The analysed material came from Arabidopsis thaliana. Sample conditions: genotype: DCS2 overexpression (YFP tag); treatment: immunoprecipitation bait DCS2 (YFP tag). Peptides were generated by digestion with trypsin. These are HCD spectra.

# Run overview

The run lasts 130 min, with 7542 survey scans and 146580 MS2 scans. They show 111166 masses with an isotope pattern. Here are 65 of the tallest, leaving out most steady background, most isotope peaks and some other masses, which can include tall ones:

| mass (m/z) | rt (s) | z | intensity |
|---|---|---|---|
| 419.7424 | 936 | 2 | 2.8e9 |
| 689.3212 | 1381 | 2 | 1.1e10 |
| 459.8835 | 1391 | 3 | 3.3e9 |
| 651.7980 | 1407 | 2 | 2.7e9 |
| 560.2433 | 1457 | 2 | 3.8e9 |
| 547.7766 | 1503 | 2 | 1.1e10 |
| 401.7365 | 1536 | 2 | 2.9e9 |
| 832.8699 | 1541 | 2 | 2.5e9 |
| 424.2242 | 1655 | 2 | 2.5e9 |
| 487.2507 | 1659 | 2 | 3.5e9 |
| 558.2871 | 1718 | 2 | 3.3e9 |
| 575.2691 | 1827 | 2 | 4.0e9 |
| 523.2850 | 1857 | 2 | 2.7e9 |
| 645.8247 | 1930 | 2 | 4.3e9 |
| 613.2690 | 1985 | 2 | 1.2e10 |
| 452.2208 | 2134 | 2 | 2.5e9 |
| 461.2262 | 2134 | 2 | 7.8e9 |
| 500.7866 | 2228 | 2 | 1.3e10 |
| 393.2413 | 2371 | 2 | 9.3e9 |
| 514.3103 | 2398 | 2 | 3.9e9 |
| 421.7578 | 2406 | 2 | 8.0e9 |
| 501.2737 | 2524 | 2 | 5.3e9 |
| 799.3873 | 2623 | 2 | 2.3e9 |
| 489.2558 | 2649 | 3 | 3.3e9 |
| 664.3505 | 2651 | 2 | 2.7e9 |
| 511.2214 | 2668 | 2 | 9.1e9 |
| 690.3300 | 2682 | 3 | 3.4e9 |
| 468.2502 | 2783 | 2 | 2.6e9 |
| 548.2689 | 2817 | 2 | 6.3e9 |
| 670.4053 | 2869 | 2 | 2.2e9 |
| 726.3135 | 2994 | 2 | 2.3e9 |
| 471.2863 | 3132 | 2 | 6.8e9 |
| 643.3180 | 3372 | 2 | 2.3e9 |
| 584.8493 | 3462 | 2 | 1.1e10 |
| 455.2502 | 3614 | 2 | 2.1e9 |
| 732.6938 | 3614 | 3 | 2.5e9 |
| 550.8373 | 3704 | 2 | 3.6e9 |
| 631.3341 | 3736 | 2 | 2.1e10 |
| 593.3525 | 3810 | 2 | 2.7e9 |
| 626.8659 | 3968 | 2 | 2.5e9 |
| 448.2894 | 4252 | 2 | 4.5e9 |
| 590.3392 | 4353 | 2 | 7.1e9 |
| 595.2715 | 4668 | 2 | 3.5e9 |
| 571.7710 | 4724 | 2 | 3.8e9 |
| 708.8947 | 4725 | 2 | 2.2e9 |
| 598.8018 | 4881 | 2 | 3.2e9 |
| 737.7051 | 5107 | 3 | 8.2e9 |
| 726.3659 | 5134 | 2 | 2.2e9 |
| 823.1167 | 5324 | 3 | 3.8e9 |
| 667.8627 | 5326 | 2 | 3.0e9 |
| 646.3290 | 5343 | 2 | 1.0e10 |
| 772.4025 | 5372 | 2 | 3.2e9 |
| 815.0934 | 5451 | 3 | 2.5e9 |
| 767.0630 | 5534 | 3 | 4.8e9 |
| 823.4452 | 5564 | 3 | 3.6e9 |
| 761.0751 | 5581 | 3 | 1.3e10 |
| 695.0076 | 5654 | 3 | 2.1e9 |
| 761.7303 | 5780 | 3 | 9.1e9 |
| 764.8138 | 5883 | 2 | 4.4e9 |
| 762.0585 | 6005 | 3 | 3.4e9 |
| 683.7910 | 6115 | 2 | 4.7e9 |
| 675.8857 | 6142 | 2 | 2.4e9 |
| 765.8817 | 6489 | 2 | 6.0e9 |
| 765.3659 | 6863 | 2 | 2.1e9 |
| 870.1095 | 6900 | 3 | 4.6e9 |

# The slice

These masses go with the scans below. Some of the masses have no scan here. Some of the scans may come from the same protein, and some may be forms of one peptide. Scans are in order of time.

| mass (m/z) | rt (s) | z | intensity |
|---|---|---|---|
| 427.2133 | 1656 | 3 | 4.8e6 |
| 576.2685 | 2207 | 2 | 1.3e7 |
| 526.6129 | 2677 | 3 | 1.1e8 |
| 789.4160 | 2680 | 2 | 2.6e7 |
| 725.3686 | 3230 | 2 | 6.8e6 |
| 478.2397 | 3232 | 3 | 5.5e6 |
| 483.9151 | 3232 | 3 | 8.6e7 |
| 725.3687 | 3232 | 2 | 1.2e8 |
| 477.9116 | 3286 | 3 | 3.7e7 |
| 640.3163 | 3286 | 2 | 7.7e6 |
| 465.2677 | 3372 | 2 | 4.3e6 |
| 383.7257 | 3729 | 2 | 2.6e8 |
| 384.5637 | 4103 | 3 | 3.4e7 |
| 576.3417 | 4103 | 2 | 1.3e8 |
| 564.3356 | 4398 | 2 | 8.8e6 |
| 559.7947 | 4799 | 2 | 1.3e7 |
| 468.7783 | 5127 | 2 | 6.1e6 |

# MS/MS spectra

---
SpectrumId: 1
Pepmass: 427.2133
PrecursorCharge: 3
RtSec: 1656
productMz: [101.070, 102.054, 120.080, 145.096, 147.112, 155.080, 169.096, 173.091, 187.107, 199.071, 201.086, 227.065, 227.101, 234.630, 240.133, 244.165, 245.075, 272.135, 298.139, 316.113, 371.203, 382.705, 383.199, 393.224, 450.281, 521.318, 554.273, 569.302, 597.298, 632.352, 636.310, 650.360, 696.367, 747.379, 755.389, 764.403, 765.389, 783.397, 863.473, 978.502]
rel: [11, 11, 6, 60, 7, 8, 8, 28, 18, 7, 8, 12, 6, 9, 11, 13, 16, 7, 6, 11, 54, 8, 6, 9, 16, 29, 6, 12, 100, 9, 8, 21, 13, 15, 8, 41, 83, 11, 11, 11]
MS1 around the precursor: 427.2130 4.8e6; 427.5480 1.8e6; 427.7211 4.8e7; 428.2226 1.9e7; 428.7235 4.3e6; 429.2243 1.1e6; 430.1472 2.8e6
Peak assignments: 147.11 [y1 +K], 450.28 [y3 +FR], 521.32 [y4 +A], 650.36 [y5 +E], 764.40 [y6 +N], 382.71 [y6^2], 863.47 [y7 +V], 978.50 [y8 +D], 554.27 [y9^2 +E], 173.09 [b2 +TA], 632.35 [y5-H2O], 747.38 [y6-NH3], 155.08 [b2-H2O], 145.10 [a2], 316.11 [int AED], 102.05 [immonium E], 120.08 [immonium F]
Plausible peptides:
  TAEDVNEAFRK: 99%

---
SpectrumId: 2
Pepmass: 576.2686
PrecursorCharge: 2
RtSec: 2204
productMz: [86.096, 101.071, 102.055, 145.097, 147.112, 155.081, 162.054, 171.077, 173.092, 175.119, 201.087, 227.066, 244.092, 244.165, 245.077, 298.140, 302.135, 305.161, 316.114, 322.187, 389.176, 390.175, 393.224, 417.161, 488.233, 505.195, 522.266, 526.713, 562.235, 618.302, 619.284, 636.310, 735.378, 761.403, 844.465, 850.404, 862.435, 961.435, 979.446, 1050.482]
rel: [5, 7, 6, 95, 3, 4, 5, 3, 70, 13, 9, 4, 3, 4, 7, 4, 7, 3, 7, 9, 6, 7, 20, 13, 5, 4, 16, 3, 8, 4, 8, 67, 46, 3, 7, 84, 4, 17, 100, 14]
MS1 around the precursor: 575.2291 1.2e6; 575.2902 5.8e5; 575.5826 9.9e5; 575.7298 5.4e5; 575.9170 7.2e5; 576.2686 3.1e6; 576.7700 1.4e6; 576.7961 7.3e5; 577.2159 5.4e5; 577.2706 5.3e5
Relative to scan 1, the neutral mass is about 128.10 Da lighter. Recurring here: scan 1's b2. Shifted by that mass: that scan's y3 to 322.19 (y2 here), y4 to 393.22 (y3 here), y5 to 522.27 (y4 here), y6 to 636.31 (y5 here), y7 to 735.38 (y6 here).
Peak assignments: 175.12 [y1 +R], 322.19 [y2 +F], 393.22 [y3 +A], 522.27 [y4 +E], 636.31 [y5 +N], 735.38 [y6 +V], 850.40 [y7 +D], 979.45 [y8 +E], 1050.48 [y9 +A], 173.09 [b2 +TA], 302.14 [b3 +E], 417.16 [b4 +D], 305.16 [y2-NH3], 618.30 [y5-H2O], 619.28 [y5-NH3], 961.44 [y8-H2O], 155.08 [b2-H2O], 145.10 [a2], 201.09 [int AE], 227.07 [int ED-H2O], 244.09 [int NE], 245.08 [int ED], 316.11 [int AED], 102.06 [immonium E]
Plausible peptides:
  TAEDVNEAFR: 99%

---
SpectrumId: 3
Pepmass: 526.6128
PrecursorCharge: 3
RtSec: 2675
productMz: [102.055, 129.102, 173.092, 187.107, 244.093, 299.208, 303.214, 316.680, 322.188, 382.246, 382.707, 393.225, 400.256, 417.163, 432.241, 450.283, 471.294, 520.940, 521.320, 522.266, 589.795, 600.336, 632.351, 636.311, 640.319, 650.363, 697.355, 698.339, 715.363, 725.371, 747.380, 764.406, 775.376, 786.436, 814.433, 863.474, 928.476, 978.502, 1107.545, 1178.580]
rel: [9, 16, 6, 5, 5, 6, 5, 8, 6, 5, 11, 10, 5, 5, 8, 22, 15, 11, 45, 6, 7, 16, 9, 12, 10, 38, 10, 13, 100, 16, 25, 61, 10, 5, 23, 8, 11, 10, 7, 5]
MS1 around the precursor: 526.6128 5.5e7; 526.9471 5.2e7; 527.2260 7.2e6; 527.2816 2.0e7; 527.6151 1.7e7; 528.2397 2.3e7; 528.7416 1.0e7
Relative to scan 1, this peptide measures about 298.20 Da heavier. Recurring here: scan 1's y3, y4, y5, y6, y6^2, y7 and y8. Shifted by that mass: that scan's b2 to 471.29 (b5 here).
Peak assignments: 303.21 [y2 +RK], 450.28 [y3 +F], 521.32 [y4 +A], 650.36 [y5 +E], 764.41 [y6 +N], 382.71 [y6^2], 863.47 [y7 +V], 432.24 [y7^2], 978.50 [y8 +D], 1107.55 [y9 +E], 1178.58 [y10 +A], 589.80 [y10^2], 640.32 [y11^2 +T], 725.37 [y13^2 +GL], 299.21 [b3 +KGL], 400.26 [b4 +T], 471.29 [b5 +A], 600.34 [b6 +E], 715.36 [b7 +D], 814.43 [b8 +V], 928.48 [b9 +N], 129.10 [y1-H2O], 632.35 [y5-H2O], 316.68 [y5-H2O^2], 747.38 [y6-NH3], 382.25 [b4-H2O], 697.36 [b7-H2O], 698.34 [b7-NH3], 786.44 [a8], 520.94 [parent-NH3^3], 173.09 [int TA], 244.09 [int NE], 417.16 [int TAED], 102.06 [immonium E]
Plausible peptides:
  KGLTAEDVNEAFRK: 99%

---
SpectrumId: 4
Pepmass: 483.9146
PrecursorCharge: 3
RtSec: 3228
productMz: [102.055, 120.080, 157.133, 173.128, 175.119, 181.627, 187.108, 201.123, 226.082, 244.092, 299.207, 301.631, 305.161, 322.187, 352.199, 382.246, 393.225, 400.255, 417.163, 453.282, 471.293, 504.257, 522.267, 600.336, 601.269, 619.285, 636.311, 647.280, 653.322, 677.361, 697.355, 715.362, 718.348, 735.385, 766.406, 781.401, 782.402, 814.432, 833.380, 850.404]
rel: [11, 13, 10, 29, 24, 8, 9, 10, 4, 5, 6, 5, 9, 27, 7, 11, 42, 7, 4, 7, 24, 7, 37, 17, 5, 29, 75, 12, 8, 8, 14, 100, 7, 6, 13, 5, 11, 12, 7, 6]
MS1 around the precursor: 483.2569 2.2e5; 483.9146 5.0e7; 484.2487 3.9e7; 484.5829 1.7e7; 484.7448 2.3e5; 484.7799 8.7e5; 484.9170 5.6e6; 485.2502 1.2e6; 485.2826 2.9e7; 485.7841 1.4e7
Against scan 3, the neutral mass is about 128.09 Da lighter. Recurring here: that scan's b3, b4, b5, b6, b7 and b8. Shifted by that mass: scan 3's y2 to 175.12 (y1 here), y3 to 322.19 (y2 here), y4 to 393.23 (y3 here), y5 to 522.27 (y4 here), y6 to 636.31 (y5 here).
Peak assignments: 175.12 [y1 +R], 322.19 [y2 +F], 393.23 [y3 +A], 522.27 [y4 +E], 636.31 [y5 +N], 735.39 [y6 +V], 850.40 [y7 +D], 299.21 [b3 +KGL], 400.26 [b4 +T], 471.29 [b5 +A], 600.34 [b6 +E], 715.36 [b7 +D], 814.43 [b8 +V], 305.16 [y2-NH3], 504.26 [y4-H2O], 619.29 [y5-NH3], 718.35 [y6-NH3], 833.38 [y7-NH3], 382.25 [b4-H2O], 453.28 [b5-H2O], 697.36 [b7-H2O], 226.08 [int NE-H2O], 244.09 [int NE], 417.16 [int TAED], 102.06 [immonium E], 120.08 [immonium F]
Plausible peptides:
  KGLTAEDVNEAFR: 99%

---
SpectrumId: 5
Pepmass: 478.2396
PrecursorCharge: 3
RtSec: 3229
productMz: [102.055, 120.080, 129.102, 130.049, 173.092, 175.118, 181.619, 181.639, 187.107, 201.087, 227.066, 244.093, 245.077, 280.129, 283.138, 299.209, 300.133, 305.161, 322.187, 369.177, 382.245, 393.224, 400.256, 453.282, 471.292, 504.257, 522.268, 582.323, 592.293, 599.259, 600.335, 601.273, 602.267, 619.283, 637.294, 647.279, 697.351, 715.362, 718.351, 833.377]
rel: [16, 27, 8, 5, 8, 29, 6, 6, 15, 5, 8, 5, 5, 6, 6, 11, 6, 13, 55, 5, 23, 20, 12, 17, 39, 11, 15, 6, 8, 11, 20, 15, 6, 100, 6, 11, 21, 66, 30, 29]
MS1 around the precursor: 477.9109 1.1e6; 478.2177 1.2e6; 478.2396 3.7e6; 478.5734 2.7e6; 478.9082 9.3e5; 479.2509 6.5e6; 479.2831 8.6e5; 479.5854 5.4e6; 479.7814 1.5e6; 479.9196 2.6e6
Compared with scan 4, this peptide measures about 17.03 Da lighter. The peaks in common include scan 4's b4, b5, b6, b7, y1, y2, y3 and y4. Moved by the same mass: scan 4's y5 to 619.28, y6 to 718.35, y7 to 833.38.
Peak assignments: 175.12 [y1 +R], 322.19 [y2 +F], 393.22 [y3 +A], 522.27 [y4 +E], 619.28 [y5 +N[Ammonia-loss]], 718.35 [y6 +V], 833.38 [y7 +D], 299.21 [b3 +KGL], 400.26 [b4 +T], 471.29 [b5 +A], 600.34 [b6 +E], 715.36 [b7 +D], 305.16 [y2-NH3], 504.26 [y4-H2O], 601.27 [y5-H2O], 382.25 [b4-H2O], 453.28 [b5-H2O], 582.32 [b6-H2O], 697.35 [b7-H2O], 173.09 [int TA], 201.09 [int AE], 227.07 [int N[Ammonia-loss]E], 245.08 [int ED], 102.06 [immonium E], 120.08 [immonium F]
Plausible peptides:
  KGLTAEDVN[Ammonia-loss]EAFR: 75%
  other: 25%

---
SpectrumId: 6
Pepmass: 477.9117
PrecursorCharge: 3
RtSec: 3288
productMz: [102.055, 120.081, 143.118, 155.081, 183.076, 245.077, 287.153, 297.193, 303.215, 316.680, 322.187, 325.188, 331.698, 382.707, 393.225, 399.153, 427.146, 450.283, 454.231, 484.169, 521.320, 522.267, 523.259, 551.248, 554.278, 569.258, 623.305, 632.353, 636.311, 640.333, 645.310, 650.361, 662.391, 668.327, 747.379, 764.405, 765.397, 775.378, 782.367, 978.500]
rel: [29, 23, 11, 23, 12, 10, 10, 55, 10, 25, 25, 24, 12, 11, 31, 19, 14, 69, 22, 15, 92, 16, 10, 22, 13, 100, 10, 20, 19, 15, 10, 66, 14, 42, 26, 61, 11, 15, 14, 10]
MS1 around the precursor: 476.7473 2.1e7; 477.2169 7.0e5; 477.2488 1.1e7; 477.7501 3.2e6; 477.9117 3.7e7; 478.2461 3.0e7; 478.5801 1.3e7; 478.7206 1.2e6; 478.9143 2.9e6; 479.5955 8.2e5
Against scan 3, the neutral mass is about 146.10 Da lighter. Shared peaks include that scan's y2, y3, y4, y5, y6, y6^2 and y8. Moved by the same mass: scan 3's b5 to 325.19 (b4 here), b6 to 454.23 (b5 here), b7 to 569.26 (b6 here), b8 to 668.33 (b7 here), b9 to 782.37 (b8 here).
Peak assignments: 303.22 [y2 +RK], 450.28 [y3 +F], 521.32 [y4 +A], 650.36 [y5 +E], 764.41 [y6 +N], 382.71 [y6^2], 978.50 [y8 +DV], 554.28 [y9^2 +E], 325.19 [b4], 454.23 [b5 +E], 569.26 [b6 +D], 668.33 [b7 +V], 782.37 [b8 +N], 632.35 [y5-H2O], 316.68 [y5-H2O^2], 747.38 [y6-NH3], 551.25 [b6-H2O], 143.12 [a2], 297.19 [a4], 640.33 [a7], 155.08 [int T[Dehydrated]A], 245.08 [int ED], 399.15 [int T[Dehydrated]AED], 102.06 [immonium E], 120.08 [immonium F]
Plausible peptides:
  GLT[Dehydrated]AEDVNEAFRK: 80%
  other: 20%

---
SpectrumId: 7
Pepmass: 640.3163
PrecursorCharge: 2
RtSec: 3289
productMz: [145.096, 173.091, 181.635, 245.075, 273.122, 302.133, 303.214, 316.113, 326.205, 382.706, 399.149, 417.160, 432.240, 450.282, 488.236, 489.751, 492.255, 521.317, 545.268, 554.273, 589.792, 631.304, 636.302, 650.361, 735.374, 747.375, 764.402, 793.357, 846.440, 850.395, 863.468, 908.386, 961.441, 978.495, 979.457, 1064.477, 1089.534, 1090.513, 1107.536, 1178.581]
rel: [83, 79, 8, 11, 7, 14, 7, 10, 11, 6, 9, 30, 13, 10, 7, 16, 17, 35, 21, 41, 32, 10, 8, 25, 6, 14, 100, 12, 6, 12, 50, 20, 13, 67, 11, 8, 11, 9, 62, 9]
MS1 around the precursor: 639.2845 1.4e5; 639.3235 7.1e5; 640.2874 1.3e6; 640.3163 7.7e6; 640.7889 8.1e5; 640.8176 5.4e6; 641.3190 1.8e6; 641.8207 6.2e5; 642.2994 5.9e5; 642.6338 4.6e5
Same neutral mass as scan 1, in a different charge state, but 27 min later. Shared peaks include scan 1's y3, y4, y5, y6, y6^2, y7, y8 and y9^2.
Peak assignments: 303.21 [y2 +RK], 450.28 [y3 +F], 521.32 [y4 +A], 650.36 [y5 +E], 764.40 [y6 +N], 382.71 [y6^2], 863.47 [y7 +V], 432.24 [y7^2], 978.50 [y8 +D], 489.75 [y8^2], 1107.54 [y9 +E], 554.27 [y9^2], 1178.58 [y10 +A], 589.79 [y10^2], 173.09 [b2 +TA], 302.13 [b3 +E], 417.16 [b4 +D], 747.38 [y6-NH3], 846.44 [y7-NH3], 1089.53 [y9-H2O], 1090.51 [y9-NH3], 545.27 [y9-H2O^2], 399.15 [b4-H2O], 145.10 [a2], 631.30 [parent-H2O^2], 245.08 [int ED], 316.11 [int AED]
Plausible peptides:
  TAEDVNEAFRK: 99%

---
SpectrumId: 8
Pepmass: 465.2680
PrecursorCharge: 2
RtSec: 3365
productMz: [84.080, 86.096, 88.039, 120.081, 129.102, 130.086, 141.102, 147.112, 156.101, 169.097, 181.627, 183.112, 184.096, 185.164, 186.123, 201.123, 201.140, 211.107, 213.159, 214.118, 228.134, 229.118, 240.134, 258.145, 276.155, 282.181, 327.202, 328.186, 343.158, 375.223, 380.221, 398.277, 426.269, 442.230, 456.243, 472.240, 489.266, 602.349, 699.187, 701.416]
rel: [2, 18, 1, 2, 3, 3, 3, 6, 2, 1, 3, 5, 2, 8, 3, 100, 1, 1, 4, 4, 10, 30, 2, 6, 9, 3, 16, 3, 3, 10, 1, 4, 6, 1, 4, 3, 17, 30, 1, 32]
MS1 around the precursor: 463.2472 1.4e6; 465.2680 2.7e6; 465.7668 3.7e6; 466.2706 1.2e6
Peak assignments: 147.11 [y1 +K], 276.16 [y2 +E], 375.22 [y3 +V], 489.27 [y4 +N], 602.35 [y5 +I], 701.42 [y6 +V], 229.12 [b2 +DL], 328.19 [b3 +V], 129.10 [y1-H2O], 130.09 [y1-NH3], 258.15 [y2-H2O], 472.24 [y4-NH3], 211.11 [b2-H2O], 88.04 [a1], 201.12 [a2], 185.16 [int LV-CO], 186.12 [int NV-CO], 213.16 [int LV], 214.12 [int NV], 228.13 [int IN], 327.20 [int VIN], 343.16 [int NVE], 426.27 [int VINV], 456.24 [int INVE], 84.08 [immonium K-NH3], 86.10 [immonium L/I]
Plausible peptides:
  DLVINVEK: 99%

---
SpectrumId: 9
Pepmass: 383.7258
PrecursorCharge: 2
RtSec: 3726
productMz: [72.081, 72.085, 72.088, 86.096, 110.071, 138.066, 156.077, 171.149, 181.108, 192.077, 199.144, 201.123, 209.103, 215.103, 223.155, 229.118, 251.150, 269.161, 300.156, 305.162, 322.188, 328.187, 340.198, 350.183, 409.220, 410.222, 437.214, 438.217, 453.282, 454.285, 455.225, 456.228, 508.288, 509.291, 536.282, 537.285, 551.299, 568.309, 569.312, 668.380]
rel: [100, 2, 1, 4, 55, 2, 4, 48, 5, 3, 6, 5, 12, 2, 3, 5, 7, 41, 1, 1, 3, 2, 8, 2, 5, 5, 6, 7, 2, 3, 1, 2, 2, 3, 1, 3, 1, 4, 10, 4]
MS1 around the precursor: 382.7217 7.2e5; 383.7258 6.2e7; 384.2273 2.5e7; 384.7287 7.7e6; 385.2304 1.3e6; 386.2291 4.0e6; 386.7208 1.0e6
Peak assignments: 269.16 [y2 +HL], 340.20 [y3 +A], 453.28 [y4 +L], 568.31 [y5 +D], 199.14 [b2 +VV], 251.15 [y2-H2O], 322.19 [y3-H2O], 171.15 [a2], 181.11 [int AH-CO], 201.12 [int DL-CO], 209.10 [int AH], 215.10 [int VD], 229.12 [int DL], 300.16 [int DLA], 328.19 [int VDL], 437.21 [int DLAH], 72.08 [immonium V], 86.10 [immonium L/I], 110.07 [immonium H]
Plausible peptides:
  VVDLAHL: 85%
  VVDIAHL: 10%
The I/L forms fit the peaks equally well.

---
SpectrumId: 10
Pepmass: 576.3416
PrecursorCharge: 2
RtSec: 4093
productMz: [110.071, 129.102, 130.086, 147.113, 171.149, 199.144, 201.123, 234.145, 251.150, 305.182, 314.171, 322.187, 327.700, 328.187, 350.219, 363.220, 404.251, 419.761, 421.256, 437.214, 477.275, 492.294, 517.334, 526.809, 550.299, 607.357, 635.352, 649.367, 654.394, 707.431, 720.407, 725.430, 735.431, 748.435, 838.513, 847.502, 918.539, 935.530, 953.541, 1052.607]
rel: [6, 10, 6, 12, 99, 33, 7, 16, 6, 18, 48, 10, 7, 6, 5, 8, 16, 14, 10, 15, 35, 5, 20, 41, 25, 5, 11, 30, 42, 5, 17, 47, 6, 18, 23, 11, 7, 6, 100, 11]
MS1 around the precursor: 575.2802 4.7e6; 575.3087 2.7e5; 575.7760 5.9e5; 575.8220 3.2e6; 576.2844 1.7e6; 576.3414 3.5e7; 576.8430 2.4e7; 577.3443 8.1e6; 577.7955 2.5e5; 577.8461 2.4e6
Compared with scan 9, this peptide measures about 385.23 Da heavier. The peaks in common include scan 9's b2. Moved by the same mass: scan 9's y2 to 654.39 (y6 here), y3 to 725.43 (y7 here), y4 to 838.51 (y8 here), y5 to 953.54 (y9 here).
Peak assignments: 147.11 [y1 +K], 234.15 [y2 +S], 305.18 [y3 +A], 404.25 [y4 +V], 517.33 [y5 +L], 654.39 [y6 +H], 327.70 [y6^2], 725.43 [y7 +A], 363.22 [y7^2], 838.51 [y8 +L], 419.76 [y8^2], 953.54 [y9 +D], 477.28 [y9^2], 1052.61 [y10 +V], 526.81 [y10^2], 199.14 [b2 +VV], 314.17 [b3 +D], 635.35 [b6 +LAH], 748.44 [b7 +L], 847.50 [b8 +V], 918.54 [b9 +A], 129.10 [y1-H2O], 130.09 [y1-NH3], 935.53 [y9-H2O], 171.15 [a2], 607.36 [a6], 251.15 [int HL], 322.19 [int LAH], 328.19 [int VDL], 350.22 [int HLV], 421.26 [int AHLV], 437.21 [int DLAH], 110.07 [immonium H]
Plausible peptides:
  VVDLAHLVASK: 99%

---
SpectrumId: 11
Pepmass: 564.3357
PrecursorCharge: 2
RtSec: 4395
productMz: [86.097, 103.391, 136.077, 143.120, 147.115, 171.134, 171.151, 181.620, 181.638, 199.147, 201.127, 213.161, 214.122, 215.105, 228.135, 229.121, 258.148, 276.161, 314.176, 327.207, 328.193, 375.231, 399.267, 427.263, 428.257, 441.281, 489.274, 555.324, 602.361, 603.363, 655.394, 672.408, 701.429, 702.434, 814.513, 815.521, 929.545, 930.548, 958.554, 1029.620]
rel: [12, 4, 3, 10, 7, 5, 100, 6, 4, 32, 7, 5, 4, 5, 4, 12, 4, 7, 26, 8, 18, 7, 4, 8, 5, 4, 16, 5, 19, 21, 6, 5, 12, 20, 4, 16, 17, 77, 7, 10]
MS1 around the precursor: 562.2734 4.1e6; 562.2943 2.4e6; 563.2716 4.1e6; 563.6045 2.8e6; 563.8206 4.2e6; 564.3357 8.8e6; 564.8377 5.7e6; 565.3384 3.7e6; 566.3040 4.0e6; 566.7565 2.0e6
Compared with scan 8, this peptide measures about 198.14 Da heavier. Shared peaks include scan 8's y1, y2, y3, y4, y5 and y6. Shifted by that mass: that scan's b2 to 427.26 (b4 here).
Peak assignments: 147.12 [y1 +K], 276.16 [y2 +E], 375.23 [y3 +V], 489.27 [y4 +N], 602.36 [y5 +I], 701.43 [y6 +V], 814.51 [y7 +L], 929.55 [y8 +D], 199.15 [b2 +VV], 314.18 [b3 +D], 427.26 [b4 +L], 258.15 [y2-H2O], 171.15 [a2], 399.27 [a4], 201.13 [int DL-CO], 213.16 [int LV], 214.12 [int NV], 215.11 [int VD], 229.12 [int DL], 327.21 [int VIN], 328.19 [int VDL], 441.28 [int DLVI], 86.10 [immonium L/I]
Plausible peptides:
  VVDLVINVEK: 99%

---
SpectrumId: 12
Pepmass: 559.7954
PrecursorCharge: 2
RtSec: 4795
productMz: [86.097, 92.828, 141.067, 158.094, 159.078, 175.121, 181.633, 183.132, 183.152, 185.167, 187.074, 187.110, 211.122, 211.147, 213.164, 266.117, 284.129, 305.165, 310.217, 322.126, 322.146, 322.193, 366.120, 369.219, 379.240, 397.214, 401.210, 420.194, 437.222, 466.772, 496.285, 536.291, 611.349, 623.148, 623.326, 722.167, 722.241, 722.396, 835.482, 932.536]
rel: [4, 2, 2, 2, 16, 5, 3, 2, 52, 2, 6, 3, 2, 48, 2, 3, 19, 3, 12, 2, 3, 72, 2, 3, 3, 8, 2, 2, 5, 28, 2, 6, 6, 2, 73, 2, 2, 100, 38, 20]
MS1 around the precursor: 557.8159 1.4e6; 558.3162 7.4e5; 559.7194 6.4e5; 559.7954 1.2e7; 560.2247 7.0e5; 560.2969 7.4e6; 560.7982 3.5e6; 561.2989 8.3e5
Peak assignments: 175.12 [y1 +R], 322.19 [y2 +F], 437.22 [y3 +D], 536.29 [y4 +V], 623.33 [y5 +S], 722.40 [y6 +V], 835.48 [y7 +L], 932.54 [y8 +P], 466.77 [y8^2], 187.07 [b2 +DA], 284.13 [b3 +P], 397.21 [b4 +L], 496.29 [b5 +V], 158.09 [y1-NH3], 305.17 [y2-NH3], 420.19 [y3-NH3], 266.12 [b3-H2O], 159.08 [a2], 369.22 [a4], 183.15 [int PL-CO], 185.17 [int LV-CO], 187.11 [int VS], 211.15 [int PL], 213.16 [int LV], 310.22 [int PLV], 401.21 [int VSVD], 611.35 [int PLVSVD], 86.10 [immonium L/I]
Plausible peptides:
  DAPLVSVDFR: 99%

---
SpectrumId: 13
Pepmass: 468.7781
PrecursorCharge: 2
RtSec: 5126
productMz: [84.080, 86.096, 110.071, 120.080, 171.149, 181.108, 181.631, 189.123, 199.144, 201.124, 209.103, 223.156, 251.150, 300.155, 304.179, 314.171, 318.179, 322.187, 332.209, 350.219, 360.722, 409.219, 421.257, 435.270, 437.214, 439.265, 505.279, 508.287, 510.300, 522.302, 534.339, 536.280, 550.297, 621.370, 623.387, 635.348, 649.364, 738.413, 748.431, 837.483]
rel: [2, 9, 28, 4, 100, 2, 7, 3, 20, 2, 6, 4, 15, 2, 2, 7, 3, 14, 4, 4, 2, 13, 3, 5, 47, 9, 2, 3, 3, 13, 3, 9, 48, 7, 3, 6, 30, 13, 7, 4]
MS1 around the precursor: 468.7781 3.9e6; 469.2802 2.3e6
Against scan 9, this peptide measures about 170.10 Da heavier. Shared peaks include scan 9's b2. Moved by the same mass: that scan's y2 to 439.27 (y4 here), y3 to 510.30 (y5 here), y4 to 623.39 (y6 here), y5 to 738.41 (y7 here).
Peak assignments: 189.12 [y2 +VA], 439.27 [y4 +HL], 510.30 [y5 +A], 623.39 [y6 +L], 738.41 [y7 +D], 837.48 [y8 +V], 199.14 [b2 +VV], 314.17 [b3 +D], 635.35 [b6 +LAH], 318.18 [b6^2], 748.43 [b7 +L], 421.26 [y4-H2O], 171.15 [a2], 181.11 [int AH-CO], 209.10 [int AH], 223.16 [int HL-CO], 251.15 [int HL], 300.16 [int DLA], 322.19 [int LAH], 350.22 [int HLV], 435.27 [int LAHL], 437.21 [int DLAH], 86.10 [immonium L/I], 110.07 [immonium H]
Plausible peptides:
  VVDLAHLVA: 99%

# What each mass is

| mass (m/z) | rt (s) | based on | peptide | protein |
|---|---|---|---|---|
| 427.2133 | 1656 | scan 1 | TAEDVNEAFRK | GAPB |
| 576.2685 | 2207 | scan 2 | TAEDVNEAFR | GAPB |
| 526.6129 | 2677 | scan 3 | KGLTAEDVNEAFRK | GAPB |
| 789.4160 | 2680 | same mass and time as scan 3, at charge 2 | KGLTAEDVNEAFRK | GAPB |
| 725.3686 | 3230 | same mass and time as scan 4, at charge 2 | KGLTAEDVNEAFR | GAPB |
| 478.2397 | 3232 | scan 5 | KGLTAEDVN[Ammonia-loss]EAFR (uncertain) | GAPB, if the peptide is right |
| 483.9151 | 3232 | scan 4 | KGLTAEDVNEAFR | GAPB |
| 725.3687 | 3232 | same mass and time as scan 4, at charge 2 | KGLTAEDVNEAFR | GAPB |
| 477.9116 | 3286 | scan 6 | GLT[Dehydrated]AEDVNEAFRK (uncertain) | GAPB, if the peptide is right |
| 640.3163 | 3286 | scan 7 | TAEDVNEAFRK | GAPB |
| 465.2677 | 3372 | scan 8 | DLVINVEK | GAPB |
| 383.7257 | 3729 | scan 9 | VVDLAHL | GAPB (or a close relative) |
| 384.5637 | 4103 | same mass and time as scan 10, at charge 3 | VVDLAHLVASK | GAPB |
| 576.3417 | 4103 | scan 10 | VVDLAHLVASK | GAPB |
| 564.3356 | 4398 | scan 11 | VVDLVINVEK | GAPB |
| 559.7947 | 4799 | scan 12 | DAPLVSVDFR | GAPB |
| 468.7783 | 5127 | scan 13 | VVDLAHLVA | GAPB |

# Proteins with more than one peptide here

- Scans 1, 2, 3, 4, 7, 8, 9, 10, 11, 12 and 13: 10 peptides of Glyceraldehyde-3-phosphate dehydrogenase GAPB, chloroplastic (GAPB, P25857). These scans cover residues 324-347, 361-370 and 407-417 of its 447 residues. 1 of the peptides could also come from a close relative. Scans 5 and 6 may belong here too.